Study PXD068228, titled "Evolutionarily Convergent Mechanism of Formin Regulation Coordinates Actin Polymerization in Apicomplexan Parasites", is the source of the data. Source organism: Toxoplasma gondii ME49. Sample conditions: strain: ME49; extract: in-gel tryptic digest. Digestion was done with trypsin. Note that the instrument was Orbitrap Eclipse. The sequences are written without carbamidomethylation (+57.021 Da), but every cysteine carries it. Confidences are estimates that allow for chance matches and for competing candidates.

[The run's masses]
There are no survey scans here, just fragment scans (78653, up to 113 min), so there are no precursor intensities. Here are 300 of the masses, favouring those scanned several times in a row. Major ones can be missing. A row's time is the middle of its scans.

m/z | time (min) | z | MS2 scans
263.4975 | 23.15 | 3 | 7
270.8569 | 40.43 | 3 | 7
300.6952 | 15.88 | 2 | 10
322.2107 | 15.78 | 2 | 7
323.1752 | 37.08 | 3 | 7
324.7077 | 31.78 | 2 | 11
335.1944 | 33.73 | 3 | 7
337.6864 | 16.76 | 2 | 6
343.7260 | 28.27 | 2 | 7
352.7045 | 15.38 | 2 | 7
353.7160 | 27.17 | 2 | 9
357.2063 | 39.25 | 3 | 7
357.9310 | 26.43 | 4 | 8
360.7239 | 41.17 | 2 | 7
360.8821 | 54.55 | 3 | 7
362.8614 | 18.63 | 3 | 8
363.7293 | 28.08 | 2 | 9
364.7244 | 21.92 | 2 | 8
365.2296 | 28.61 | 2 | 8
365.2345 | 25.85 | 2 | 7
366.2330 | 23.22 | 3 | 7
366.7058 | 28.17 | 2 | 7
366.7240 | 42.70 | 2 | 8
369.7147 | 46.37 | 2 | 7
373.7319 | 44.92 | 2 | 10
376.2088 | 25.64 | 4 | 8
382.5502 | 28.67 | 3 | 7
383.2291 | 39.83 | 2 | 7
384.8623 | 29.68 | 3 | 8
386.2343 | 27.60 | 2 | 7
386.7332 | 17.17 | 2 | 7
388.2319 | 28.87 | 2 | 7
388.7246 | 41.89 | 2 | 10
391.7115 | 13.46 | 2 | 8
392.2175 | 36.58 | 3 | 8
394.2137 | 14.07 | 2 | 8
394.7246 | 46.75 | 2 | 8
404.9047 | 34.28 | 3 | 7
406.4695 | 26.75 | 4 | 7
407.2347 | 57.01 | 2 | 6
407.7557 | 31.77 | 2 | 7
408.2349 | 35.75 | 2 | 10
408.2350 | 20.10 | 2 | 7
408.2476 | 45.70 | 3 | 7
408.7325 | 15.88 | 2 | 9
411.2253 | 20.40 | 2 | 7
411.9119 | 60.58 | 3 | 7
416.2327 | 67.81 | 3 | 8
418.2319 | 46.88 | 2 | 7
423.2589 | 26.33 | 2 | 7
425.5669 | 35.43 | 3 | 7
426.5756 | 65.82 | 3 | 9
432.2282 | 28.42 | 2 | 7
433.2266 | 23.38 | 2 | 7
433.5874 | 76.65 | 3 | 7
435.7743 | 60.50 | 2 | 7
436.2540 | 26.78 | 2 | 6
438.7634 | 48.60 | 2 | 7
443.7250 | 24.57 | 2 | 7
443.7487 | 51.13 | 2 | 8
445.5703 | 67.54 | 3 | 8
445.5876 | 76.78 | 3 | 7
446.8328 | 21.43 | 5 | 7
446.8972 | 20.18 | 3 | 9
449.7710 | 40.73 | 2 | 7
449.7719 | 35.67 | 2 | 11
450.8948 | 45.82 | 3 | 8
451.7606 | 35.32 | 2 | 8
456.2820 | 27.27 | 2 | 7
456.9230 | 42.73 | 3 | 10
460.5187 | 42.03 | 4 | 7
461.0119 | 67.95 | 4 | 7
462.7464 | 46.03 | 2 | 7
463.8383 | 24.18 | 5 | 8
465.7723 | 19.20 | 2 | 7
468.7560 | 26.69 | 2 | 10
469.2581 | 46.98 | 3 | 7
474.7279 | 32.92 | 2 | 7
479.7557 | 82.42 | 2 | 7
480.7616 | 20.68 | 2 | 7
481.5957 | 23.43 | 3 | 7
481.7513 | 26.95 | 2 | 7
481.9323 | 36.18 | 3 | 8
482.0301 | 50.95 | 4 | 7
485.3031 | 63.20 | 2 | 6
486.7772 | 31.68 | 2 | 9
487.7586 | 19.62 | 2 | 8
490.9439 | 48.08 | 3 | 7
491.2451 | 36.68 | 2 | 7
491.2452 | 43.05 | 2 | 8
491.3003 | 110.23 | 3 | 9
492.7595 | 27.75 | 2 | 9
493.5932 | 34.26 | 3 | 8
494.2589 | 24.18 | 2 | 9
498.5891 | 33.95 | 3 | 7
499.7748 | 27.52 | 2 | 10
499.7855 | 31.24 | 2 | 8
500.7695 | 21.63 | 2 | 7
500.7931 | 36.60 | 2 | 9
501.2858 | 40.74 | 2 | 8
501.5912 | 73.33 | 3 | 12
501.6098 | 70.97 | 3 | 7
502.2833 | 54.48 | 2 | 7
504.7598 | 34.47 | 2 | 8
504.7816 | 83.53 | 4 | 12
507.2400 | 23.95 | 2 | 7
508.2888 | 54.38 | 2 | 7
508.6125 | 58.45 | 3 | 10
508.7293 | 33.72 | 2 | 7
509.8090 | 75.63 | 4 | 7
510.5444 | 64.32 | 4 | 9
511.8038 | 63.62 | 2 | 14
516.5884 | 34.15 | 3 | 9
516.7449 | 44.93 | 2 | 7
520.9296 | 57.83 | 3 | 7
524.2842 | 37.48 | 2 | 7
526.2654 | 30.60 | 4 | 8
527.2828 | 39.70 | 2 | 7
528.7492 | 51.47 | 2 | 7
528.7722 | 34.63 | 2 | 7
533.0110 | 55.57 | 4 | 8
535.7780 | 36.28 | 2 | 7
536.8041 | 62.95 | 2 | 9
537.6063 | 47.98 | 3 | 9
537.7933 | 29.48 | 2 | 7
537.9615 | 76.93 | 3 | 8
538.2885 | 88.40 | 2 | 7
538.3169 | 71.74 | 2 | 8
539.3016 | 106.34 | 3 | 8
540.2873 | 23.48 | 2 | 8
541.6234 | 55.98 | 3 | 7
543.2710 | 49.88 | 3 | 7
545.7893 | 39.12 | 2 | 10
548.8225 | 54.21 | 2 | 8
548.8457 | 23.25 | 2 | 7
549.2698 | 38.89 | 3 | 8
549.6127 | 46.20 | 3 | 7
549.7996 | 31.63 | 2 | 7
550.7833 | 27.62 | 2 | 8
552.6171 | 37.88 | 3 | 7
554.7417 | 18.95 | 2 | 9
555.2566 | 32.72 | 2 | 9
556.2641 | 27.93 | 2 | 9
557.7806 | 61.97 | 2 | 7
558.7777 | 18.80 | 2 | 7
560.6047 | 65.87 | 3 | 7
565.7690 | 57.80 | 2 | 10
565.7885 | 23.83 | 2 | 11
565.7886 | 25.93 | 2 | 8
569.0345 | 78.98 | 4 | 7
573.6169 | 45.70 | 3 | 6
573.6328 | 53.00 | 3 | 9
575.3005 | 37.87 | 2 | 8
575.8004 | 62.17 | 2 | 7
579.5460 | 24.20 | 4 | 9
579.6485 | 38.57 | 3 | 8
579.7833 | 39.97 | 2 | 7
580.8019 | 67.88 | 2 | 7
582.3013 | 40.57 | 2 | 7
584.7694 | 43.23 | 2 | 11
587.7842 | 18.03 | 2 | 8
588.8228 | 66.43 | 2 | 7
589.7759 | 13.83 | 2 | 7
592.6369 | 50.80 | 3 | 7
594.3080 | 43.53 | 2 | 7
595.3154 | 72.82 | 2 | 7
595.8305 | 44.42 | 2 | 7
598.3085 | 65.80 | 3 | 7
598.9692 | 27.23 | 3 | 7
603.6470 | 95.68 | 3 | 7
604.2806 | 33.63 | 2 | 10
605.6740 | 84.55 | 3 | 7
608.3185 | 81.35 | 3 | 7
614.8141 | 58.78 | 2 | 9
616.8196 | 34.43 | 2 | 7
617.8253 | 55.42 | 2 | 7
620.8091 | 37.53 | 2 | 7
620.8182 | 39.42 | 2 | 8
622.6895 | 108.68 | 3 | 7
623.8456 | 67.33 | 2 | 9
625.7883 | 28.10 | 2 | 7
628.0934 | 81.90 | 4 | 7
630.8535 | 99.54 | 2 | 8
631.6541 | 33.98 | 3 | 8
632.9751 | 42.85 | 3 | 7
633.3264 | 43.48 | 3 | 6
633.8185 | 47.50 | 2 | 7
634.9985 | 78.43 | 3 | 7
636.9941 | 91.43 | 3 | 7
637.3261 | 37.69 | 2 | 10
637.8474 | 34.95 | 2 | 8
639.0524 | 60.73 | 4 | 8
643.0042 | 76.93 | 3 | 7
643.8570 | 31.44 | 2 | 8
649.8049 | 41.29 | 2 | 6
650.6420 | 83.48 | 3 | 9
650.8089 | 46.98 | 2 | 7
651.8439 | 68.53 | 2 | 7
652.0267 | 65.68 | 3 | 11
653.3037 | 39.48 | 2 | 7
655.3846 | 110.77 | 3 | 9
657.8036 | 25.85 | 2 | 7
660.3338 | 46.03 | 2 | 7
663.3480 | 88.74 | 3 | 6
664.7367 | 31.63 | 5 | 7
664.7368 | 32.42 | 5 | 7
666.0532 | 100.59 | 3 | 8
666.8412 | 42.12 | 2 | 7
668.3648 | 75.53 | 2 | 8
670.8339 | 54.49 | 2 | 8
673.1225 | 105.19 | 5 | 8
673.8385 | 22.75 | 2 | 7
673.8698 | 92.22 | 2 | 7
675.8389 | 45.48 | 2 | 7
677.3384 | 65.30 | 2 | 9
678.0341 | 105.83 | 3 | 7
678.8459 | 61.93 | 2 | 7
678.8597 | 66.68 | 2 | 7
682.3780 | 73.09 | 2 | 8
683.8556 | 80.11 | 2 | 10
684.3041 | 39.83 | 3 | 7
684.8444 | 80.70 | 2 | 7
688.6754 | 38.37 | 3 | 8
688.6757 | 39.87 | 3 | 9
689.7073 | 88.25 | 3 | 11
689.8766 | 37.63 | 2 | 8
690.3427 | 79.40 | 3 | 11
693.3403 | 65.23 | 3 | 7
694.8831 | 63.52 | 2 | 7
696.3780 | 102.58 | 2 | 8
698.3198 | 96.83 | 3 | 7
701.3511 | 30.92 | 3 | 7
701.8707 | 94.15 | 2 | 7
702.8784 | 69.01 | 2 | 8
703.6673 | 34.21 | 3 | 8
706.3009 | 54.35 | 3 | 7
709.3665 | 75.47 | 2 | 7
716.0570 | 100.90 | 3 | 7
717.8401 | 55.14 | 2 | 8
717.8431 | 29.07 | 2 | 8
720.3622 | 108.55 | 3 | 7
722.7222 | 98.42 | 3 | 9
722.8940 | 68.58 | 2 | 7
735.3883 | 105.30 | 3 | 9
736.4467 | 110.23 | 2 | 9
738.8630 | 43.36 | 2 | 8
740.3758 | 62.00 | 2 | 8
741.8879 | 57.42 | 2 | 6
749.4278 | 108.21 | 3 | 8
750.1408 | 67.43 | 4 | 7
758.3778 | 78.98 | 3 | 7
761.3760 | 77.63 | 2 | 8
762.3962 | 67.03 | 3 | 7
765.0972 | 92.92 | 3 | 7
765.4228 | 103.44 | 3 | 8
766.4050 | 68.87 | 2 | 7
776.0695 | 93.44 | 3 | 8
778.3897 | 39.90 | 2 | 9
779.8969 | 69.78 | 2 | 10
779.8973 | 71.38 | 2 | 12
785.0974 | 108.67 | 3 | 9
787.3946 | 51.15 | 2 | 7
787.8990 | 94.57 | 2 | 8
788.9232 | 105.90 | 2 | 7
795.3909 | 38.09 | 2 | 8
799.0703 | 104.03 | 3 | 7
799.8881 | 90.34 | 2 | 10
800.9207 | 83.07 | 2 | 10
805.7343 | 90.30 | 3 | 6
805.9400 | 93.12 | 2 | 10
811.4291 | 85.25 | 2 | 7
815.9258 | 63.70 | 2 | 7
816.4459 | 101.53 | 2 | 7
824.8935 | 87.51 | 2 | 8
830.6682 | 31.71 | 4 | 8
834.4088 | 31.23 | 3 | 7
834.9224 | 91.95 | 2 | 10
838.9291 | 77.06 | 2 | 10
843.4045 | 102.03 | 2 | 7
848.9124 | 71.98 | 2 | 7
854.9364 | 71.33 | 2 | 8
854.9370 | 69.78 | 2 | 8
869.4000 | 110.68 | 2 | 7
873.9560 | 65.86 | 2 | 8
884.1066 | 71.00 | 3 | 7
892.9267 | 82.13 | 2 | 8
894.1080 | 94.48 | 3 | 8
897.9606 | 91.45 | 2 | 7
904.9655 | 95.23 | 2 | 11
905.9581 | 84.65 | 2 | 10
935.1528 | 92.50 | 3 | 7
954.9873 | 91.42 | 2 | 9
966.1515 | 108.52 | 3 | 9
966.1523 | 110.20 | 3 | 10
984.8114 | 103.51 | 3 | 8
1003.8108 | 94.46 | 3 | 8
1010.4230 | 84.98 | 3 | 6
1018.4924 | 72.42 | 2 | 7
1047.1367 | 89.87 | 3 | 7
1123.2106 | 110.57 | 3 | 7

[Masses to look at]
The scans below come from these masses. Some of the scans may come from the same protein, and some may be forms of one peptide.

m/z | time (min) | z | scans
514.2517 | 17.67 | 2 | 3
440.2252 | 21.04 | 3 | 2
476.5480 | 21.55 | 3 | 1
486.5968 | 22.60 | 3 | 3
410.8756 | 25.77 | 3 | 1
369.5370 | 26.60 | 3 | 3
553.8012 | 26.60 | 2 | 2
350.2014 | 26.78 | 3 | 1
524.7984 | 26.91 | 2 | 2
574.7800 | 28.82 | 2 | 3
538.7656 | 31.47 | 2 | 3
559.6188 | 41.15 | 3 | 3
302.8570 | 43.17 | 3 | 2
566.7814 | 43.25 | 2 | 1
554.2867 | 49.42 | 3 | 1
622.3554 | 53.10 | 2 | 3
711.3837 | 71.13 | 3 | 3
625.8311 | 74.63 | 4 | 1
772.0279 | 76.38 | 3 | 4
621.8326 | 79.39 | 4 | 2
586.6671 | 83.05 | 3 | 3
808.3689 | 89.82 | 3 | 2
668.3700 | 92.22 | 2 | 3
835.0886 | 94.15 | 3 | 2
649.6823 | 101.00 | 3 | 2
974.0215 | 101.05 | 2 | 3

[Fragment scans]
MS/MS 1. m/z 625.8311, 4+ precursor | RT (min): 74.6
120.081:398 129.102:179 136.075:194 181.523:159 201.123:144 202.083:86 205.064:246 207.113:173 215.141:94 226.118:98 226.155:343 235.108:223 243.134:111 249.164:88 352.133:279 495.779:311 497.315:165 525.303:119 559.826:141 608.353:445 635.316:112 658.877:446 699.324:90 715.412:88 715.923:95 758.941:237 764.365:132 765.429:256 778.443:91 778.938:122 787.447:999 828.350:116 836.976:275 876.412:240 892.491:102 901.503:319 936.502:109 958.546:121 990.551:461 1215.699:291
Assigned peaks:
120.08 → immonium F
201.12 → internal SI
205.06 → b2
207.11 → internal FS-CO
215.14 → internal IT
226.12 → internal PQ
226.16 → internal PK
235.11 → internal FS
243.13 → internal LE
249.16 → y4(2+)
352.13 → b3
495.78 → y9(2+)
497.32 → y4
525.30 → y15(3+)
559.83 → y10(2+)
608.35 → y11(2+)
635.32 → b6-CH4SO
658.88 → y12(2+)
699.32 → b6
715.41 → y13(2+)
758.94 → y14(2+)
764.37 → b7-CH4SO
765.43 → y7
778.44 → y15-H2O(2+)
778.94 → y15-NH3(2+)
787.45 → y15(2+)
836.98 → y16(2+)
892.49 → y17-H2O(2+)
901.50 → y17(2+)
990.55 → y9
1215.70 → y11
Shortlist:
#1 M[Oxidation]GFSFLEVGSITPKPQPGNPKPR (prob. 99%)
From: Dihydroorotate dehydrogenase (quinone), mitochondrial (TGME49_210790, A0A125YJK1)

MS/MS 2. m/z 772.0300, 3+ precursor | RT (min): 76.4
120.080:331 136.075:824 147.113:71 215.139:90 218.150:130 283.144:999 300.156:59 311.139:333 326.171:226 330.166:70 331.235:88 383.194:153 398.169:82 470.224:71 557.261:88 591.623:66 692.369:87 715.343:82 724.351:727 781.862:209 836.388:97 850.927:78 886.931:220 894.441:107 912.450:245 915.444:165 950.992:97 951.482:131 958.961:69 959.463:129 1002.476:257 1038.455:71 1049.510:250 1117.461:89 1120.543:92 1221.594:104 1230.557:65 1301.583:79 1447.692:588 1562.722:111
Assigned peaks:
120.08 → immonium F
136.08 → immonium Y
147.11 → y1
218.15 → y2
283.14 → a2
311.14 → b2
326.17 → internal PLD
331.24 → y3
383.19 → internal GPLD
398.17 → b3
692.37 → y6
715.34 → y13-H2O(2+)
724.35 → y13(2+)
781.86 → y14(2+)
886.93 → y16(2+)
894.44 → y8-H2O
912.45 → y8
915.44 → y17(2+)
958.96 → y18(2+)
959.46 → y18(2+) iso1
1002.48 → y19(2+)
1049.51 → y9
1120.54 → y10
1221.59 → y11
1447.69 → y13
1562.72 → y14
Shortlist:
#1 YFSSGPLDPETAHGYTMELAK (prob. 99%)
From: Dihydroorotate dehydrogenase (quinone), mitochondrial (TGME49_210790, A0A125YJK1)

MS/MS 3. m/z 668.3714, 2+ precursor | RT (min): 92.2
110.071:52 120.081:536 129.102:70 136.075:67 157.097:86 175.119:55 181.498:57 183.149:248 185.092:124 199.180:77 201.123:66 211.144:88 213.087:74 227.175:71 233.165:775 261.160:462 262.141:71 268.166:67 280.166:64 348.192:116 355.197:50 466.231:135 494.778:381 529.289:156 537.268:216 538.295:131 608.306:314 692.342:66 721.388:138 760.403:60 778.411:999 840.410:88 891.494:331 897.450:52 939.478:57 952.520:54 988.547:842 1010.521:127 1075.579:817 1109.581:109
Assigned peaks:
120.08 → immonium F
129.10 → y1-H2O
157.10 → internal SP-CO
183.15 → internal PI-CO
185.09 → internal SP
201.12 → internal LS
211.14 → internal PI
233.17 → a2
261.16 → b2
262.14 → y2
268.17 → internal PIG
348.19 → b3
355.20 → internal SPIG
466.23 → y4
494.78 → y10(2+)
529.29 → y11-H2O(2+)
537.27 → y5
538.30 → y11(2+)
608.31 → y6
721.39 → y7
760.40 → y8-H2O
778.41 → y8
891.49 → y9
988.55 → y10
1075.58 → y11
Shortlist:
#1 FLSPIGLAAGFDK (prob. 99%)
From: Dihydroorotate dehydrogenase (quinone), mitochondrial (TGME49_210790, A0A125YJK1)

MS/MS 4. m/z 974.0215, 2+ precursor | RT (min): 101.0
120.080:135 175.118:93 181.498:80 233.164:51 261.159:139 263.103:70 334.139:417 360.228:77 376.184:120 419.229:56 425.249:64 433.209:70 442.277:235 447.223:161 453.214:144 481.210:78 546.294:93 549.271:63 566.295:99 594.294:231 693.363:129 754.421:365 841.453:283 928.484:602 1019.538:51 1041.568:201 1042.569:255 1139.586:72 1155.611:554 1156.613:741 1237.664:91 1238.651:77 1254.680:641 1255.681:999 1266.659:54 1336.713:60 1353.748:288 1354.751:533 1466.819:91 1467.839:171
Assigned peaks:
120.08 → immonium F
175.12 → y1
233.16 → internal FL-CO
261.16 → internal FL
263.10 → internal DF
334.14 → b3
360.23 → internal FLV
376.18 → internal DFL
425.25 → y4-NH3
442.28 → y4
447.22 → internal ADFL
453.21 → a4
481.21 → b4
566.30 → a5
594.29 → b5
693.36 → b6
754.42 → y7
841.45 → y8
928.48 → y9
1041.57 → y10
1042.57 → y10 iso1
1155.61 → y11
1156.61 → y11 iso1
1237.66 → y12-NH3
1254.68 → y12
1336.71 → y13-NH3
1353.75 → y13
Shortlist:
#1 FADFLVVNLSSPNTPGLR (prob. 99%)
From: Dihydroorotate dehydrogenase (quinone), mitochondrial (TGME49_210790, A0A125YJK1)

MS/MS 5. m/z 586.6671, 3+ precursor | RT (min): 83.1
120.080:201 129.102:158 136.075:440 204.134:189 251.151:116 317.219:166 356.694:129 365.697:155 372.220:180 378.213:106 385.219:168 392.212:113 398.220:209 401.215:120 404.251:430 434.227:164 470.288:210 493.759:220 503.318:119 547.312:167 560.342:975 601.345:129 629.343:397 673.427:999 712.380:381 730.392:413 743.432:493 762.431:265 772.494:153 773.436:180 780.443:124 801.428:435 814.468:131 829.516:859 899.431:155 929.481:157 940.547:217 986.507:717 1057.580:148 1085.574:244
Assigned peaks:
120.08 → immonium F
129.10 → y1-H2O
204.13 → y2
317.22 → y3
356.69 → b6-H2O(2+)
365.70 → b6(2+)
385.22 → b3
392.21 → b7-H2O(2+)
401.22 → b7(2+)
404.25 → y4
470.29 → y10-H2O(2+)
493.76 → b9(2+)
503.32 → y5
560.34 → y6
601.35 → a5
629.34 → b5
673.43 → y7
712.38 → b6-H2O
730.39 → b6
772.49 → y8
773.44 → a7
801.43 → b7
829.52 → y9
929.48 → b8
940.55 → y10-NH3
986.51 → b9
1057.58 → a10
1085.57 → b10
Shortlist:
#1 LRDPFTAQGVLGVSLGK (prob. 99%)
From: Dihydroorotate dehydrogenase (quinone), mitochondrial (TGME49_210790, A0A125YJK1)

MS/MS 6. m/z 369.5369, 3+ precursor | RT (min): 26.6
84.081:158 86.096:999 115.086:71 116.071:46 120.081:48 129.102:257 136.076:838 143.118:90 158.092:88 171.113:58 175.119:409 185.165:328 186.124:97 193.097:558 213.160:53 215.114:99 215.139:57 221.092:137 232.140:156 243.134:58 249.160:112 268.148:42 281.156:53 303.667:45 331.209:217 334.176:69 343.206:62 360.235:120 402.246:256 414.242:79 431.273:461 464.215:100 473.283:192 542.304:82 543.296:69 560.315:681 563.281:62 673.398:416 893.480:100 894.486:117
Assigned peaks:
84.08 → immonium K-NH3
136.08 → immonium Y
158.09 → y1-NH3
175.12 → y1
193.10 → a2
215.11 → y2-NH3
221.09 → b2
232.14 → y2
331.21 → y3
402.25 → y4
464.22 → b4
473.28 → y5
563.28 → b5
Shortlist:
#1 GYKDVAAAVGR (prob. 99%)
From: Dihydroorotate dehydrogenase (quinone), mitochondrial (TGME49_210790, A0A125YJK1)

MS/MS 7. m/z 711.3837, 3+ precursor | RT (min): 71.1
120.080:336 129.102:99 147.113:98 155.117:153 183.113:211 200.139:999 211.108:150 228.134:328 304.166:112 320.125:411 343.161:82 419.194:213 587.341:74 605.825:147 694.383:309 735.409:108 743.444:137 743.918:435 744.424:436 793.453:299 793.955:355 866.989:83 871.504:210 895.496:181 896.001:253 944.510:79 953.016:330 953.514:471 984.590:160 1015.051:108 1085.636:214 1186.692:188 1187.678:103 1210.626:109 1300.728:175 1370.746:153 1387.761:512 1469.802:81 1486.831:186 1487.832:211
Assigned peaks:
120.08 → immonium F
129.10 → y1-H2O
147.11 → y1
200.14 → a2
211.11 → b2-NH3
228.13 → b2
304.17 → internal GFV
320.13 → internal DGF
343.16 → b3
419.19 → internal DGFV
587.34 → y5
694.38 → y12(2+)
735.41 → y13-NH3(2+)
743.44 → y6
743.92 → y13(2+)
744.42 → y13(2+) iso1
793.45 → y14(2+)
793.96 → y14(2+) iso1
866.99 → y15(2+)
871.50 → y7
895.50 → y16(2+)
896.00 → y16(2+) iso1
953.02 → y17(2+)
953.51 → y17(2+) iso1
984.59 → y8
1085.64 → y9
1186.69 → y10
1300.73 → y11
1370.75 → y12-NH3
1387.76 → y12
1469.80 → y13-NH3
1486.83 → y13
1487.83 → y13 iso1
Shortlist:
#1 NLDGFVVSNTTIQRPETLK (prob. 99%)
From: Dihydroorotate dehydrogenase (quinone), mitochondrial (TGME49_210790, A0A125YJK1)

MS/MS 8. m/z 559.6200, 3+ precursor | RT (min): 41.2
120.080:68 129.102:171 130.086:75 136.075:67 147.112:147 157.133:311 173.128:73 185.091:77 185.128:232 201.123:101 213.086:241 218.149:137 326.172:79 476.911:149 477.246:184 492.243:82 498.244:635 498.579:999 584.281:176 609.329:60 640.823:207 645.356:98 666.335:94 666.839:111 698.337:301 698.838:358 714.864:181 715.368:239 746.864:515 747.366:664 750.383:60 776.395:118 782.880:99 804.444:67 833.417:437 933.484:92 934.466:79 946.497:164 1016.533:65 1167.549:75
Assigned peaks:
129.10 → y1-H2O
130.09 → y1-NH3
147.11 → y1
157.13 → a2
185.13 → b2
201.12 → y2-NH3
218.15 → y2
326.17 → internal PDL
498.24 → y13(3+)
498.58 → y13(3+) iso1
584.28 → y10(2+)
640.82 → y11(2+)
666.34 → y12-CH4SO(2+)
666.84 → y12-CH4SO(2+) iso1
698.34 → y12(2+)
698.84 → y12(2+) iso1
714.86 → y13-CH4SO(2+)
715.37 → y13-CH4SO(2+) iso1
746.86 → y13(2+)
747.37 → y13(2+) iso1
804.44 → y7
933.48 → y8
1167.55 → y10
Shortlist:
#1 IAPDLSM[Oxidation]EEKESIAK (prob. 99%)
From: Dihydroorotate dehydrogenase (quinone), mitochondrial (TGME49_210790, A0A125YJK1)

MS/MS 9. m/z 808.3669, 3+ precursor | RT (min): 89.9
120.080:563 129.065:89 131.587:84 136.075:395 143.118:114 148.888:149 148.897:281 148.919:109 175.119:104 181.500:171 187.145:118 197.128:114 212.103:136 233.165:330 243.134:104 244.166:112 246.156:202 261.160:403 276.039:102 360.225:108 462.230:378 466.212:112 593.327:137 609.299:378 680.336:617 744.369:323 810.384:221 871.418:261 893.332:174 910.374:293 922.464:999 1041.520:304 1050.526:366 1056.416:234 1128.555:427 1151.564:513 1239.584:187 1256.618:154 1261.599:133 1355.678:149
Assigned peaks:
120.08 → immonium F
129.07 → internal GA
136.08 → immonium Y
175.12 → y1
243.13 → internal LE
246.16 → y2
462.23 → y4
466.21 → b4
609.30 → y5
680.34 → y6
910.37 → b9
922.46 → y8
1050.53 → y9
1056.42 → b10-NH3
1151.56 → y10
Shortlist:
#1 FGFNSNGADYAQTQLEAFSEAR (prob. 90%)
From: Dihydroorotate dehydrogenase (quinone), mitochondrial (TGME49_210790, A0A125YJK1)

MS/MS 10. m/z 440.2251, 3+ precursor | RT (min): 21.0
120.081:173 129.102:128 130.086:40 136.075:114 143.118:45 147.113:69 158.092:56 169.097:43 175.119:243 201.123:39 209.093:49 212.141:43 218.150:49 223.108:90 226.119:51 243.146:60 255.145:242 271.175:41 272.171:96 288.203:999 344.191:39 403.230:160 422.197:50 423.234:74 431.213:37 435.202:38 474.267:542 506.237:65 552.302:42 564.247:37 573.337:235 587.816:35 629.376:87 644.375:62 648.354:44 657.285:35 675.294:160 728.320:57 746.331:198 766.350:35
Assigned peaks:
158.09 → y1-NH3
175.12 → y1
226.12 → b2-NH3
243.15 → b2
271.18 → y2-NH3
288.20 → y2
344.19 → b3
403.23 → y3
474.27 → y4
573.34 → y5
644.38 → y6
657.29 → b6-H2O
675.29 → b6
728.32 → b7-H2O
746.33 → b7
Shortlist:
#1 NKTSEDAVADLR (prob. 98%)
From: Dihydroorotate dehydrogenase (quinone), mitochondrial (TGME49_210790, A0A125YJK1)

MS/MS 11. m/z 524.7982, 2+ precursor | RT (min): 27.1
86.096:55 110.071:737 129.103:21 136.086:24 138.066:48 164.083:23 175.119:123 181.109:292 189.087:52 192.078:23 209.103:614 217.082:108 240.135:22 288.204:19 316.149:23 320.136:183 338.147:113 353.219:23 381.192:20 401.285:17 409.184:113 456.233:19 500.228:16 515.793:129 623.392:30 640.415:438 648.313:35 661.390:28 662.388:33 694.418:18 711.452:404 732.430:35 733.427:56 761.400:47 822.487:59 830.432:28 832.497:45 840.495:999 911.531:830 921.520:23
Assigned peaks:
86.10 → immonium L/I
110.07 → immonium H
175.12 → y1
181.11 → a2
209.10 → b2
240.14 → internal APA
288.20 → y2
320.14 → b3-H2O
338.15 → b3
353.22 → internal PAAL
401.29 → y3
409.18 → b4
515.79 → precursor-H2O(2+)
623.39 → y6-NH3
640.42 → y6
648.31 → b7
711.45 → y7
761.40 → b8
822.49 → y8-H2O
840.50 → y8
911.53 → y9
Shortlist:
#1 HAEAPAALLR (prob. 99%)
From: Dihydroorotate dehydrogenase (quinone), mitochondrial (TGME49_210790, A0A125YJK1)

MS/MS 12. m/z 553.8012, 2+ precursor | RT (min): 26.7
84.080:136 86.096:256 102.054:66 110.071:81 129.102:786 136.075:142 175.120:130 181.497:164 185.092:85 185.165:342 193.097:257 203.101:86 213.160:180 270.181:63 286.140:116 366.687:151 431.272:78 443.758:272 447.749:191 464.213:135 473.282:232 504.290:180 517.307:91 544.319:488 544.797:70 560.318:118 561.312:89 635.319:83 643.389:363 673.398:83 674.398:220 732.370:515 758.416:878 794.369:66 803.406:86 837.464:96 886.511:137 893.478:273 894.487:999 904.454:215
The same neutral mass as scan 6, at another charge and at about the same time. Shared peaks include that scan's b4, y1 and y5.
Assigned peaks:
84.08 → immonium K-NH3
136.08 → immonium Y
175.12 → y1
193.10 → a2
286.14 → internal DVA
443.76 → y9(2+)
464.21 → b4
473.28 → y5
544.32 → y6
544.80 → precursor-H2O(2+)
643.39 → y7
758.42 → y8
886.51 → y9
Shortlist:
#1 GYKDVAAAVGR (prob. 99%)
From: Dihydroorotate dehydrogenase (quinone), mitochondrial (TGME49_210790, A0A125YJK1)

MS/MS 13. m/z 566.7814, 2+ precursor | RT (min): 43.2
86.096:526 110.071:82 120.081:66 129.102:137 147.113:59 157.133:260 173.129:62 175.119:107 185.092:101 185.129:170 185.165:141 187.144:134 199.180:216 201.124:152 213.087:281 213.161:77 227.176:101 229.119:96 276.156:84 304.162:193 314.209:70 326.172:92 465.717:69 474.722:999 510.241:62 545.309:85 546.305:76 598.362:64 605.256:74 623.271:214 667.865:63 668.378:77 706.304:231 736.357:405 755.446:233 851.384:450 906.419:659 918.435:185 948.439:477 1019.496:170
Against scan 8, this peptide measures about 544.29 Da lighter. The peaks in common include that scan's b2 and y1. Shifted by that mass, divided by the ion's charge: scan 8's y10 to 623.27 (y5 here), y13(2+) to 474.72 (y8(2+) here).
Assigned peaks:
86.10 → immonium L/I
129.10 → y1-H2O
147.11 → y1
157.13 → a2
173.13 → internal LS-CO
185.09 → internal PD-CO
185.13 → b2
201.12 → internal LS
213.09 → internal PD
229.12 → internal DL
276.16 → y2
326.17 → internal PDL
465.72 → y8-H2O(2+)
474.72 → y8(2+)
510.24 → y9(2+)
605.26 → y5-H2O
623.27 → y5
736.36 → y6
851.38 → y7
948.44 → y8
Shortlist:
#1 IAPDLSMEEK (prob. 99%)
From: Dihydroorotate dehydrogenase (quinone), mitochondrial (TGME49_210790, A0A125YJK1)

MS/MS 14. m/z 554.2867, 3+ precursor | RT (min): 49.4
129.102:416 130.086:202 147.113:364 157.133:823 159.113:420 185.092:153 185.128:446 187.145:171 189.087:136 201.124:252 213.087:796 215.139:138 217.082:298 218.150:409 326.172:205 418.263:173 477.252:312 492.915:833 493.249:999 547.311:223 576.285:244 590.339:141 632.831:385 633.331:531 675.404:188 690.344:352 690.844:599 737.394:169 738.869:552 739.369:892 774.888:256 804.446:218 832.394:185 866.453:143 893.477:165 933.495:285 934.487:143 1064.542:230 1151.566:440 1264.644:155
Against scan 8, the neutral mass is about 16.00 Da lighter. Recurring here: that scan's b2, y1, y2, y7 and y8. Shifted by that mass, divided by the ion's charge: that scan's y10 to 1151.57, y10(2+) to 576.29, y11(2+) to 632.83, y12(2+) to 690.34, y13(2+) to 738.87.
Assigned peaks:
129.10 → y1-H2O
130.09 → y1-NH3
147.11 → y1
157.13 → a2
185.09 → internal PD-CO
185.13 → b2
189.09 → internal ES-CO
201.12 → y2-NH3
213.09 → internal PD
217.08 → internal ES
218.15 → y2
326.17 → internal PDL
418.26 → y4
492.92 → y13(3+)
493.25 → y13(3+) iso1
547.31 → y5
576.29 → y10(2+)
632.83 → y11(2+)
633.33 → y11(2+) iso1
675.40 → y6
690.34 → y12(2+)
738.87 → y13(2+)
739.37 → y13(2+) iso1
804.45 → y7
933.50 → y8
1064.54 → y9
1151.57 → y10
1264.64 → y11
Shortlist:
#1 IAPDLSMEEKESIAK (prob. 99%)
From: Dihydroorotate dehydrogenase (quinone), mitochondrial (TGME49_210790, A0A125YJK1)

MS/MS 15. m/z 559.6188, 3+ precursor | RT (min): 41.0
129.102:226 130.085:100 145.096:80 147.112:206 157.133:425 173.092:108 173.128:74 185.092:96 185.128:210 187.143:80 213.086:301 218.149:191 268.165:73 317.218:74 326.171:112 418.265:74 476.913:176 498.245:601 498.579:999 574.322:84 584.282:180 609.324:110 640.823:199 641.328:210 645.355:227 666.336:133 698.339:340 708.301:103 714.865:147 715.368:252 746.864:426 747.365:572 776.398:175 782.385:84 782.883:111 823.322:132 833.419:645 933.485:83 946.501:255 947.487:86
Same precursor as scan 8 and at about the same time. The peaks in common include that scan's y1, y2, y8, y10(2+), y11(2+), y12(2+), y13(2+) and y13(3+).
Assigned peaks:
129.10 → y1-H2O
130.09 → y1-NH3
147.11 → y1
157.13 → a2
185.13 → b2
218.15 → y2
326.17 → internal PDL
418.27 → y4
498.25 → y13(3+)
498.58 → y13(3+) iso1
584.28 → y10(2+)
640.82 → y11(2+)
641.33 → y11(2+) iso1
666.34 → y12-CH4SO(2+)
698.34 → y12(2+)
714.87 → y13-CH4SO(2+)
715.37 → y13-CH4SO(2+) iso1
746.86 → y13(2+)
747.37 → y13(2+) iso1
782.39 → y14(2+)
782.88 → y14(2+) iso1
933.49 → y8
Shortlist:
#1 IAPDLSM[Oxidation]EEKESIAK (prob. 99%)
From: Dihydroorotate dehydrogenase (quinone), mitochondrial (TGME49_210790, A0A125YJK1)

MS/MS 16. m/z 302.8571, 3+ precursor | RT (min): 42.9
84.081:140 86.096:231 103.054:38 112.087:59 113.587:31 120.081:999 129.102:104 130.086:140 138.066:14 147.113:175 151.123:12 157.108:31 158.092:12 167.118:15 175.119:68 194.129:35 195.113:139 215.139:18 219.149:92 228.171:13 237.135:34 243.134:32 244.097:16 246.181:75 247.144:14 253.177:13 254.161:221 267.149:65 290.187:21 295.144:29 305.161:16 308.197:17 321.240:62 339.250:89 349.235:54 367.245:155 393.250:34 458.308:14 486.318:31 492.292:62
Assigned peaks:
84.08 → immonium K-NH3
86.10 → immonium L/I
112.09 → immonium R-NH3
120.08 → immonium F
129.10 → y1-H2O
130.09 → y1-NH3
147.11 → y1
175.12 → b3-H2O(2+)
219.15 → internal FV-CO
228.17 → y2-H2O
237.14 → b2-NH3
246.18 → y2
247.14 → internal FV
254.16 → b2
267.15 → internal FF-CO
295.14 → internal FF
339.25 → a3
349.24 → b3-H2O
367.25 → b3
393.25 → y3
Shortlist:
#1 RPLFFVK (prob. 99%)
From: Dihydroorotate dehydrogenase (quinone), mitochondrial (TGME49_210790, A0A125YJK1)

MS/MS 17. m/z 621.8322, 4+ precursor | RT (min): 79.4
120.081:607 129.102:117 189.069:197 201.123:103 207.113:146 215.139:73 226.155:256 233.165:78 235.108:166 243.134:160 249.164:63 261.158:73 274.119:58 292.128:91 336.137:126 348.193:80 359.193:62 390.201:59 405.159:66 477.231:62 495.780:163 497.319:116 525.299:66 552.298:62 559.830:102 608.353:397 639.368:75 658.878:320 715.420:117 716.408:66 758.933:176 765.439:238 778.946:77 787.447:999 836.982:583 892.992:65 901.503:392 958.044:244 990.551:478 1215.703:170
Against scan 1, this peptide measures about 16.00 Da lighter. Recurring here: that scan's y11(2+), y12(2+), y13(2+), y14(2+), y15(2+), y15(3+), y16(2+) and y17(2+). Shifted by that mass: that scan's b2 to 189.07, b3 to 336.14.
Assigned peaks:
120.08 → immonium F
189.07 → b2
201.12 → internal SI
207.11 → internal FS-CO
215.14 → internal IT
226.16 → internal PK
233.17 → internal FL-CO
235.11 → internal FS
243.13 → internal LE
249.16 → y4(2+)
261.16 → internal FL
274.12 → internal GFS-H2O
292.13 → internal GFS
336.14 → b3
348.19 → internal SFL
359.19 → internal GSIT
390.20 → internal FLE
405.16 → b4-H2O
495.78 → y9(2+)
497.32 → y4
525.30 → y15(3+)
559.83 → y10(2+)
608.35 → y11(2+)
658.88 → y12(2+)
715.42 → y13(2+)
758.93 → y14(2+)
765.44 → y7
787.45 → y15(2+)
836.98 → y16(2+)
892.99 → y17-NH3(2+)
901.50 → y17(2+)
958.04 → y18(2+)
990.55 → y9
1215.70 → y11
Shortlist:
#1 MGFSFLEVGSITPKPQPGNPKPR (prob. 99%)
From: Dihydroorotate dehydrogenase (quinone), mitochondrial (TGME49_210790, A0A125YJK1)

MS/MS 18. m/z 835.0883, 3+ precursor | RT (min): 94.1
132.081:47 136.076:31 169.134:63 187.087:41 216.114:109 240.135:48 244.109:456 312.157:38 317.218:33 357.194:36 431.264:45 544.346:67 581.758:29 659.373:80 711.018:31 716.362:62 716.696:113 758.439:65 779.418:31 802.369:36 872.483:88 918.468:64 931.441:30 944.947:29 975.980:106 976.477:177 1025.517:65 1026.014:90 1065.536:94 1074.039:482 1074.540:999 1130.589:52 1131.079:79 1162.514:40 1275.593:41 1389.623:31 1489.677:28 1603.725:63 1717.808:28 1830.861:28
Assigned peaks:
136.08 → immonium Y
216.11 → a2
244.11 → b2
312.16 → internal PVD
317.22 → y3
357.19 → b3
431.26 → y4
544.35 → y5
659.37 → y6
716.36 → y19(3+)
716.70 → y19(3+) iso1
758.44 → y7
779.42 → y14(2+)
872.48 → y8
918.47 → y16(2+)
975.98 → y17(2+)
976.48 → y17(2+) iso1
1025.52 → y18(2+)
1026.01 → y18(2+) iso1
1065.54 → y19-NH3(2+)
1074.04 → y19(2+)
1074.54 → y19(2+) iso1
1130.59 → y20(2+)
Shortlist:
#1 GWLPVDYDREESALNVDINGLK (prob. 99%)
From: Dihydroorotate dehydrogenase (quinone), mitochondrial (TGME49_210790, A0A125YJK1)

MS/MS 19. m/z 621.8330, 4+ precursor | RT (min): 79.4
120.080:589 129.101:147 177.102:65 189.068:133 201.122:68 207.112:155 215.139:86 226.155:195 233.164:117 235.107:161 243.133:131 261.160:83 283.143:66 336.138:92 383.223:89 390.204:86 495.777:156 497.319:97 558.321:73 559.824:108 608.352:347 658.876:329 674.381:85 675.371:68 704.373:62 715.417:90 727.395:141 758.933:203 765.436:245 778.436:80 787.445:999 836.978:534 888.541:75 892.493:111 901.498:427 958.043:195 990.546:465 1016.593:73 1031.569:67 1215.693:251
Same precursor as scan 17 and at about the same time. Recurring here: scan 17's y11(2+), y12(2+), y13(2+), y14(2+), y15(2+), y16(2+), y17(2+) and y18(2+).
Assigned peaks:
120.08 → immonium F
189.07 → b2
201.12 → internal SI
207.11 → internal FS-CO
215.14 → internal IT
226.16 → internal PK
233.16 → internal FL-CO
235.11 → internal FS
243.13 → internal LE
261.16 → internal FL
336.14 → b3
383.22 → y7(2+)
390.20 → internal FLE
495.78 → y9(2+)
497.32 → y4
558.32 → y16(3+)
559.82 → y10(2+)
608.35 → y11(2+)
658.88 → y12(2+)
715.42 → y13(2+)
758.93 → y14(2+)
765.44 → y7
778.44 → y15-H2O(2+)
787.45 → y15(2+)
836.98 → y16(2+)
892.49 → y17-H2O(2+)
901.50 → y17(2+)
958.04 → y18(2+)
990.55 → y9
1031.57 → y19(2+)
1215.69 → y11
Shortlist:
#1 MGFSFLEVGSITPKPQPGNPKPR (prob. 99%)
From: Dihydroorotate dehydrogenase (quinone), mitochondrial (TGME49_210790, A0A125YJK1)

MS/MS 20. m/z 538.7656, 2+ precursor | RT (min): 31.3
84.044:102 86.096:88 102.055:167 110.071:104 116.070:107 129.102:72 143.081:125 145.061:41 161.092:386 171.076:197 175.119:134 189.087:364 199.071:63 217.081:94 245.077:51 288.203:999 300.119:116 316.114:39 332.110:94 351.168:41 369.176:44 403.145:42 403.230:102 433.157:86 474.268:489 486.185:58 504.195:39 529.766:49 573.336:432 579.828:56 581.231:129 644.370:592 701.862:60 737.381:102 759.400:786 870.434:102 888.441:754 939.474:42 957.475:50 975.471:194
Against scan 10, the neutral mass is about 242.14 Da lighter. Shared peaks include that scan's y1, y2, y3, y4, y5 and y6. Shifted by that mass: that scan's b6 to 433.16 (b4 here), b7 to 504.20 (b5 here).
Assigned peaks:
84.04 → immonium E-H2O
86.10 → immonium L/I
102.06 → immonium E
161.09 → a2
171.08 → b2-H2O
175.12 → y1
189.09 → b2
199.07 → internal SE-H2O
217.08 → internal SE
245.08 → internal ED
288.20 → y2
300.12 → b3-H2O
316.11 → internal EDA
332.11 → internal SED
403.15 → internal SEDA
403.23 → y3
433.16 → b4
474.27 → y4
486.19 → b5-H2O
504.20 → b5
573.34 → y5
644.37 → y6
759.40 → y7
870.43 → y8-H2O
888.44 → y8
975.47 → y9
Shortlist:
#1 TSEDAVADLR (prob. 99%)
From: Dihydroorotate dehydrogenase (quinone), mitochondrial (TGME49_210790, A0A125YJK1)

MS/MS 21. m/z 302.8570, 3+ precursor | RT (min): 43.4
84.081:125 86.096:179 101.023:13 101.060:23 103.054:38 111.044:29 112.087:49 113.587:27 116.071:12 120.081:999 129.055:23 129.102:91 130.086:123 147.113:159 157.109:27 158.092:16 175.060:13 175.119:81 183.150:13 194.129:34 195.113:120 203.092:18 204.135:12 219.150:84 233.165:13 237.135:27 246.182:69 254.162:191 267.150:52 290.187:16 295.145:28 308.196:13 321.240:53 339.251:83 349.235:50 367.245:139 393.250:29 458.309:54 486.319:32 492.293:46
The same precursor as scan 16. Shared peaks include scan 16's b2, b3, y1, y2 and y3.
Assigned peaks:
84.08 → immonium K-NH3
86.10 → immonium L/I
112.09 → immonium R-NH3
120.08 → immonium F
129.10 → y1-H2O
130.09 → y1-NH3
147.11 → y1
175.12 → b3-H2O(2+)
237.14 → b2-NH3
246.18 → y2
254.16 → b2
267.15 → internal FF-CO
295.15 → internal FF
339.25 → a3
349.24 → b3-H2O
367.25 → b3
393.25 → y3
Shortlist:
#1 RPLFFVK (prob. 99%)
From: Dihydroorotate dehydrogenase (quinone), mitochondrial (TGME49_210790, A0A125YJK1)

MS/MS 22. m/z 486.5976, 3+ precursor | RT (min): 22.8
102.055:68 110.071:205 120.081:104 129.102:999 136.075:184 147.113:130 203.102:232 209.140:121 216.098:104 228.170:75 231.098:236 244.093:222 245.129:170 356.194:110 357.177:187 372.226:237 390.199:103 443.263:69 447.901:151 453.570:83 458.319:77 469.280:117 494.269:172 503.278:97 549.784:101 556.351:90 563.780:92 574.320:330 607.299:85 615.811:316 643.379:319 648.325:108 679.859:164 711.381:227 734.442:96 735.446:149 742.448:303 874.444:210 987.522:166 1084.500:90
Assigned peaks:
102.06 → immonium E
110.07 → immonium H
129.10 → y1-H2O
136.08 → immonium Y
147.11 → y1
228.17 → b2
356.19 → y6(2+)
357.18 → internal NEL
390.20 → y3
494.27 → y8(2+)
503.28 → y4
549.78 → y9-H2O(2+)
574.32 → y5
607.30 → y10-NH3(2+)
615.81 → y10(2+)
679.86 → y11(2+)
711.38 → y6
874.44 → y7
987.52 → y8
Shortlist:
#1 VKNELYHALNEK (prob. 99%)
From: Dihydroorotate dehydrogenase (quinone), mitochondrial (TGME49_210790, A0A125YJK1)

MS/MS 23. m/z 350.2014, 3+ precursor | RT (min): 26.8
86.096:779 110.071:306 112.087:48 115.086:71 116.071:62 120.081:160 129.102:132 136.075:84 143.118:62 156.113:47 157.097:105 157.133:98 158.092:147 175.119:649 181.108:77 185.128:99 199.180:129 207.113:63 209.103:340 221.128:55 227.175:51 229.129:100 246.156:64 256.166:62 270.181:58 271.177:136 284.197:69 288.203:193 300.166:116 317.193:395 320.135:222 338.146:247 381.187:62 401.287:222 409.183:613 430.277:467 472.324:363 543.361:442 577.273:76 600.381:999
The same neutral mass as scan 11, at another charge and at about the same time. Shared peaks include that scan's b2, b3, b4, y1, y2 and y3.
Assigned peaks:
86.10 → immonium L/I
110.07 → immonium H
112.09 → immonium R-NH3
157.13 → internal AL-CO
158.09 → y1-NH3
175.12 → y1
181.11 → a2
185.13 → internal AL
199.18 → internal LL-CO
209.10 → b2
227.18 → internal LL
256.17 → internal AAL
271.18 → y2-NH3
288.20 → y2
320.14 → b3-H2O
338.15 → b3
381.19 → a4
401.29 → y3
409.18 → b4
472.32 → y4
543.36 → y5
577.27 → b6
Shortlist:
#1 HAEAPAALLR (prob. 99%)
From: Dihydroorotate dehydrogenase (quinone), mitochondrial (TGME49_210790, A0A125YJK1)

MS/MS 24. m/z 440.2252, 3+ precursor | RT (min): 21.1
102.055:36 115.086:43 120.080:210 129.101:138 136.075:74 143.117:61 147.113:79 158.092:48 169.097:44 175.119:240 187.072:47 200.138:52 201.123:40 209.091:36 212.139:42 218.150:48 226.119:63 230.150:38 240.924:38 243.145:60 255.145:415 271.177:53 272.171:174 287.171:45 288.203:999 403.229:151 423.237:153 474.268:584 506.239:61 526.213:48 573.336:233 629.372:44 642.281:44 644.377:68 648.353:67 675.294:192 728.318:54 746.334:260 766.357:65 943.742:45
The same precursor as scan 10 and at about the same time. Shared peaks include scan 10's b6, b7, y1, y2, y3, y4, y5 and y6.
Assigned peaks:
102.06 → immonium E
158.09 → y1-NH3
175.12 → y1
187.07 → internal DA
212.14 → internal KT-H2O
226.12 → b2-NH3
230.15 → internal KT
243.15 → b2
271.18 → y2-NH3
287.17 → y5(2+)
288.20 → y2
403.23 → y3
474.27 → y4
573.34 → y5
644.38 → y6
675.29 → b6
728.32 → b7-H2O
746.33 → b7
Shortlist:
#1 NKTSEDAVADLR (prob. 98%)
From: Dihydroorotate dehydrogenase (quinone), mitochondrial (TGME49_210790, A0A125YJK1)

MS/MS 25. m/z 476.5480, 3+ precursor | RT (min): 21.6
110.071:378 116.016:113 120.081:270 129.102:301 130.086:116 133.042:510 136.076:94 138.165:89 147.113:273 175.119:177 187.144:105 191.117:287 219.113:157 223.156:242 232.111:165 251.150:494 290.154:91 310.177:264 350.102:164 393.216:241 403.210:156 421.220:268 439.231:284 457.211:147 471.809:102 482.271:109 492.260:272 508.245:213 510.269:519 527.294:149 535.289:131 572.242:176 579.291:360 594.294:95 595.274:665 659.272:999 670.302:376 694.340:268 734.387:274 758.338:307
Assigned peaks:
110.07 → immonium H
129.10 → y1-H2O
130.09 → y1-NH3
133.04 → immonium C(cam)
136.08 → immonium Y
147.11 → y1
223.16 → a2
251.15 → b2
310.18 → y2
350.10 → internal SDM[Oxidation]
393.22 → y3-CH4SO
421.22 → b4-H2O
439.23 → b4
457.21 → y3
482.27 → a5
492.26 → b5-H2O
508.25 → y4-CH4SO
510.27 → b5
572.24 → y4
595.27 → y5-CH4SO
659.27 → y5
670.30 → b6
694.34 → y6-CH4SO
758.34 → y6
Shortlist:
#1 HLSTACVSDM[Oxidation]YK (prob. 99%)
From: Dihydroorotate dehydrogenase (quinone), mitochondrial (TGME49_210790, A0A125YJK1)

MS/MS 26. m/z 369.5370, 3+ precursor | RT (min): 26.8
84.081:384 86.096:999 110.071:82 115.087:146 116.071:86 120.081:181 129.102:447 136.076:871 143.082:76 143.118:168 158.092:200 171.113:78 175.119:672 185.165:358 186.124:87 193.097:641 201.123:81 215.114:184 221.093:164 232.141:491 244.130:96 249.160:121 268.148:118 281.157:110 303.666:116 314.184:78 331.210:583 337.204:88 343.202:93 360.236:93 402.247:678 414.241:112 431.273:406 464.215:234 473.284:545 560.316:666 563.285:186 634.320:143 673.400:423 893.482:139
Same precursor as scan 6 and at about the same time. Shared peaks include that scan's b2, b4, b5, y1, y2, y3, y4 and y5.
Assigned peaks:
84.08 → immonium K-NH3
115.09 → internal AA-CO
136.08 → immonium Y
143.08 → internal AA
143.12 → internal VA-CO
158.09 → y1-NH3
171.11 → internal VA
175.12 → y1
193.10 → a2
215.11 → y2-NH3
221.09 → b2
232.14 → y2
244.13 → internal KD
314.18 → y3-NH3
331.21 → y3
402.25 → y4
464.22 → b4
473.28 → y5
563.29 → b5
634.32 → b6
Shortlist:
#1 GYKDVAAAVGR (prob. 99%)
From: Dihydroorotate dehydrogenase (quinone), mitochondrial (TGME49_210790, A0A125YJK1)

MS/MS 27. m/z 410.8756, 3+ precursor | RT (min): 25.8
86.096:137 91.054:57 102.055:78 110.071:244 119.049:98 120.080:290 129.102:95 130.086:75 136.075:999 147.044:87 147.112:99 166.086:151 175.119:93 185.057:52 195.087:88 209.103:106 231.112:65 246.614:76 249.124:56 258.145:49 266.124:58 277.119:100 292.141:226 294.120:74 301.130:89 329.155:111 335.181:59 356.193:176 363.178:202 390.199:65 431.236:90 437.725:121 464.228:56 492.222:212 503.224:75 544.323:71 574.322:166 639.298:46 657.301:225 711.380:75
Compared with scan 22, the neutral mass is about 227.17 Da lighter. Recurring here: scan 22's y1, y3, y5, y6 and y6(2+).
Assigned peaks:
86.10 → immonium L/I
102.06 → immonium E
110.07 → immonium H
129.10 → y1-H2O
130.09 → y1-NH3
136.08 → immonium Y
147.11 → y1
209.10 → internal HA
258.15 → y2-H2O
301.13 → internal YH
329.16 → b5(2+)
356.19 → y6(2+)
390.20 → y3
437.73 → y7(2+)
574.32 → y5
657.30 → b5
711.38 → y6
Shortlist:
#1 NELYHALNEK (prob. 99%)
From: Dihydroorotate dehydrogenase (quinone), mitochondrial (TGME49_210790, A0A125YJK1)

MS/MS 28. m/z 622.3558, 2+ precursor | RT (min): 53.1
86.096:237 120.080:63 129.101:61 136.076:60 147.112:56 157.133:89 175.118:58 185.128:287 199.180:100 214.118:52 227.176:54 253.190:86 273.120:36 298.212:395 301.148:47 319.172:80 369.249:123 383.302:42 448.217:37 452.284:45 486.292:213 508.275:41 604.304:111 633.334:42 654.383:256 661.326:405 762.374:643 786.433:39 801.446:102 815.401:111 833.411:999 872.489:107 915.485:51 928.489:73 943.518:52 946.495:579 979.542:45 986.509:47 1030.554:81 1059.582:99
Assigned peaks:
86.10 → immonium L/I
157.13 → a2
175.12 → y1
185.13 → b2
199.18 → internal II-CO
214.12 → internal GGV
227.18 → internal II
298.21 → b3
319.17 → y3
369.25 → internal AIIA
448.22 → y4
604.30 → y6
661.33 → y7
762.37 → y8
815.40 → y9-H2O
833.41 → y9
928.49 → y10-H2O
946.50 → y10
1059.58 → y11
Shortlist:
#1 LAIIATGGVESGR (prob. 99%)
From: Dihydroorotate dehydrogenase (quinone), mitochondrial (TGME49_210790, A0A125YJK1)

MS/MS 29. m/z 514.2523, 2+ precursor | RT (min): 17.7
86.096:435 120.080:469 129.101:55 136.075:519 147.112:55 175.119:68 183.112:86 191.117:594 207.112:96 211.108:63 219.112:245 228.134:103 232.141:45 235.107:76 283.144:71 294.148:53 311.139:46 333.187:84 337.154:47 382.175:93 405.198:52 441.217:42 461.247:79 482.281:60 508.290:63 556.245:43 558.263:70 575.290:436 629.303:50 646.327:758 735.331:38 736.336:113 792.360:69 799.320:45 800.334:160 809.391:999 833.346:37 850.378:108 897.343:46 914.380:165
Assigned peaks:
120.08 → immonium F
136.08 → immonium Y
175.12 → y1
191.12 → a2
207.11 → internal YA-CO
219.11 → b2
232.14 → y2
235.11 → internal YA
283.14 → internal FY-CO
311.14 → internal FY
333.19 → y3
382.18 → b3
405.20 → y7(2+)
461.25 → y4
558.26 → y5-NH3
575.29 → y5
629.30 → y6-NH3
646.33 → y6
792.36 → y7-NH3
809.39 → y7
Shortlist:
#1 AFYANQTGR (prob. 99%)
From: Dihydroorotate dehydrogenase (quinone), mitochondrial (TGME49_210790, A0A125YJK1)

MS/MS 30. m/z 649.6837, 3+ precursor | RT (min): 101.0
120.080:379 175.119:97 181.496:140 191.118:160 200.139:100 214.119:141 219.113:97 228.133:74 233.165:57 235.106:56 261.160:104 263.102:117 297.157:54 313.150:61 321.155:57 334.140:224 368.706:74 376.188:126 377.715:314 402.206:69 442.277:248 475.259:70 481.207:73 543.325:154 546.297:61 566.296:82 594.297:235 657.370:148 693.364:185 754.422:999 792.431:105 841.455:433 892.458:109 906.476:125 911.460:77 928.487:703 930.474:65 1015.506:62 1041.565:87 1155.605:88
Same neutral mass as scan 4, at another charge and at about the same time. Recurring here: that scan's b6, y1, y4, y7, y8, y9, y10 and y11.
Assigned peaks:
120.08 → immonium F
175.12 → y1
191.12 → a2
200.14 → internal NL-CO
214.12 → internal VN
219.11 → b2
228.13 → internal NL
233.17 → internal FL-CO
235.11 → internal DF-CO
261.16 → internal FL
263.10 → internal DF
313.15 → internal PNT
334.14 → b3
368.71 → y7-H2O(2+)
376.19 → internal DFL
377.72 → y7(2+)
442.28 → y4
475.26 → internal DFLV
481.21 → b4
543.33 → y5
566.30 → a5
594.30 → b5
657.37 → y6
693.36 → b6
754.42 → y7
792.43 → b7
841.46 → y8
906.48 → b8
911.46 → y9-NH3
928.49 → y9
1041.57 → y10
1155.61 → y11
Shortlist:
#1 FADFLVVNLSSPNTPGLR (prob. 99%)
From: Dihydroorotate dehydrogenase (quinone), mitochondrial (TGME49_210790, A0A125YJK1)

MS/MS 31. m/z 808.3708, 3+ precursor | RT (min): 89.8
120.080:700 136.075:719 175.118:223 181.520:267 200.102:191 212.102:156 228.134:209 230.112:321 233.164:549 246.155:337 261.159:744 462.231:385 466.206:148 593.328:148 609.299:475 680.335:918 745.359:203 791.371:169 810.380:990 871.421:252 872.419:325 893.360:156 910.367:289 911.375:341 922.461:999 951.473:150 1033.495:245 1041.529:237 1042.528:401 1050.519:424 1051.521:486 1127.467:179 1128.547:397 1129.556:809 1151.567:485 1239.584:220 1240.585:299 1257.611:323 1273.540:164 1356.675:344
The same precursor as scan 9 and at about the same time. Shared peaks include that scan's y1, y2, y4, y5, y6, y8, y9 and y10.
Assigned peaks:
120.08 → immonium F
136.08 → immonium Y
175.12 → y1
200.10 → internal AQ
212.10 → internal QT-H2O
230.11 → internal QT
246.16 → y2
462.23 → y4
466.21 → b4
609.30 → y5
680.34 → y6
791.37 → y7-H2O
910.37 → b9
922.46 → y8
1033.50 → y9-NH3
1050.52 → y9
1051.52 → y9 iso1
1151.57 → y10
Shortlist:
#1 FGFNSNGADYAQTQLEAFSEAR (prob. 90%)
From: Dihydroorotate dehydrogenase (quinone), mitochondrial (TGME49_210790, A0A125YJK1)

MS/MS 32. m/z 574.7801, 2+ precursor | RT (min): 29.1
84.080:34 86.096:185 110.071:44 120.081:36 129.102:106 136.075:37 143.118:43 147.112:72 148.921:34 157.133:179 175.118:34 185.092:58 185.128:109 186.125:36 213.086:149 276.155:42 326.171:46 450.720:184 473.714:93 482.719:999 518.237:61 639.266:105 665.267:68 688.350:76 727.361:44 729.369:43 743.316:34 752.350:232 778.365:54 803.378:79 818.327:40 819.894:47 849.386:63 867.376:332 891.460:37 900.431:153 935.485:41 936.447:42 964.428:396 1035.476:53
Relative to scan 13, the neutral mass is about 16.00 Da heavier. Shared peaks include scan 13's b2, y1 and y2. Shifted by that mass, divided by the ion's charge: scan 13's y5 to 639.27, y6 to 752.35, y7 to 867.38, y8 to 964.43, y8(2+) to 482.72.
Assigned peaks:
84.08 → immonium K-NH3
86.10 → immonium L/I
129.10 → y1-H2O
147.11 → y1
157.13 → a2
185.09 → internal PD-CO
185.13 → b2
213.09 → internal PD
276.16 → y2
326.17 → internal PDL
450.72 → y8-CH4SO(2+)
473.71 → y8-H2O(2+)
482.72 → y8(2+)
518.24 → y9(2+)
639.27 → y5
688.35 → y6-CH4SO
752.35 → y6
803.38 → y7-CH4SO
867.38 → y7
900.43 → y8-CH4SO
964.43 → y8
1035.48 → y9
Shortlist:
#1 IAPDLSM[Oxidation]EEK (prob. 99%)
From: Dihydroorotate dehydrogenase (quinone), mitochondrial (TGME49_210790, A0A125YJK1)

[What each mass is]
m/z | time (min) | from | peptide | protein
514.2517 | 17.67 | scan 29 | AFYANQTGR | Dihydroorotate dehydrogenase (quinone), mitochondrial (A0A125YJK1)
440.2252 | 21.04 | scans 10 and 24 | NKTSEDAVADLR | Dihydroorotate dehydrogenase (quinone), mitochondrial (A0A125YJK1)
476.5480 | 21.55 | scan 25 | HLSTACVSDM[Oxidation]YK | Dihydroorotate dehydrogenase (quinone), mitochondrial (A0A125YJK1)
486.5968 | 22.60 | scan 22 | VKNELYHALNEK | Dihydroorotate dehydrogenase (quinone), mitochondrial (A0A125YJK1)
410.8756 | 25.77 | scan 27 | NELYHALNEK | Dihydroorotate dehydrogenase (quinone), mitochondrial (A0A125YJK1)
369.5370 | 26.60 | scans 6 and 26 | GYKDVAAAVGR | Dihydroorotate dehydrogenase (quinone), mitochondrial (A0A125YJK1)
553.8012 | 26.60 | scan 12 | GYKDVAAAVGR | Dihydroorotate dehydrogenase (quinone), mitochondrial (A0A125YJK1)
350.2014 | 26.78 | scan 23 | HAEAPAALLR | Dihydroorotate dehydrogenase (quinone), mitochondrial (A0A125YJK1)
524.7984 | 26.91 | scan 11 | HAEAPAALLR | Dihydroorotate dehydrogenase (quinone), mitochondrial (A0A125YJK1)
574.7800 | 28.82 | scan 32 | IAPDLSM[Oxidation]EEK | Dihydroorotate dehydrogenase (quinone), mitochondrial (A0A125YJK1)
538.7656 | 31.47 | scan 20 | TSEDAVADLR | Dihydroorotate dehydrogenase (quinone), mitochondrial (A0A125YJK1)
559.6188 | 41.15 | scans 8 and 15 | IAPDLSM[Oxidation]EEKESIAK | Dihydroorotate dehydrogenase (quinone), mitochondrial (A0A125YJK1)
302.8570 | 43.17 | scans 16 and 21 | RPLFFVK | Dihydroorotate dehydrogenase (quinone), mitochondrial (A0A125YJK1)
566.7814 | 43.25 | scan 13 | IAPDLSMEEK | Dihydroorotate dehydrogenase (quinone), mitochondrial (A0A125YJK1)
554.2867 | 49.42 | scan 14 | IAPDLSMEEKESIAK | Dihydroorotate dehydrogenase (quinone), mitochondrial (A0A125YJK1)
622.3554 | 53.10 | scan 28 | LAIIATGGVESGR | Dihydroorotate dehydrogenase (quinone), mitochondrial (A0A125YJK1)
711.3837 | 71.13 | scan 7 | NLDGFVVSNTTIQRPETLK | Dihydroorotate dehydrogenase (quinone), mitochondrial (A0A125YJK1)
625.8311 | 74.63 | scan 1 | M[Oxidation]GFSFLEVGSITPKPQPGNPKPR | Dihydroorotate dehydrogenase (quinone), mitochondrial (A0A125YJK1)
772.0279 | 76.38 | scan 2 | YFSSGPLDPETAHGYTMELAK | Dihydroorotate dehydrogenase (quinone), mitochondrial (A0A125YJK1)
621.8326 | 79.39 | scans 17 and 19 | MGFSFLEVGSITPKPQPGNPKPR | Dihydroorotate dehydrogenase (quinone), mitochondrial (A0A125YJK1)
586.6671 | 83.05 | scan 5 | LRDPFTAQGVLGVSLGK | Dihydroorotate dehydrogenase (quinone), mitochondrial (A0A125YJK1)
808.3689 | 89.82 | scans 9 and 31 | FGFNSNGADYAQTQLEAFSEAR | Dihydroorotate dehydrogenase (quinone), mitochondrial (A0A125YJK1)
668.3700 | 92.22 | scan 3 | FLSPIGLAAGFDK | Dihydroorotate dehydrogenase (quinone), mitochondrial (A0A125YJK1)
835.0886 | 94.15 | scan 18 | GWLPVDYDREESALNVDINGLK | Dihydroorotate dehydrogenase (quinone), mitochondrial (A0A125YJK1)
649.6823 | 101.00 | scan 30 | FADFLVVNLSSPNTPGLR | Dihydroorotate dehydrogenase (quinone), mitochondrial (A0A125YJK1)
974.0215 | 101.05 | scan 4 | FADFLVVNLSSPNTPGLR | Dihydroorotate dehydrogenase (quinone), mitochondrial (A0A125YJK1)

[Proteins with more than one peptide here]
- Scans 1, 2, 3, 4, 5, 6, 7, 8, 9, 10, 11, 12, 13, 14, 15, 16, 17, 18, 19, 20, 21, 22, 23, 24, 25, 26, 27, 28, 29, 30, 31 and 32: 20 peptides of Dihydroorotate dehydrogenase (quinone), mitochondrial (TGME49_210790, A0A125YJK1). These scans cover residues 196-216, 218-285, 299-349, 358-375, 424-454, 460-478, 495-506, 512-524 and 554-576 of its 592 residues.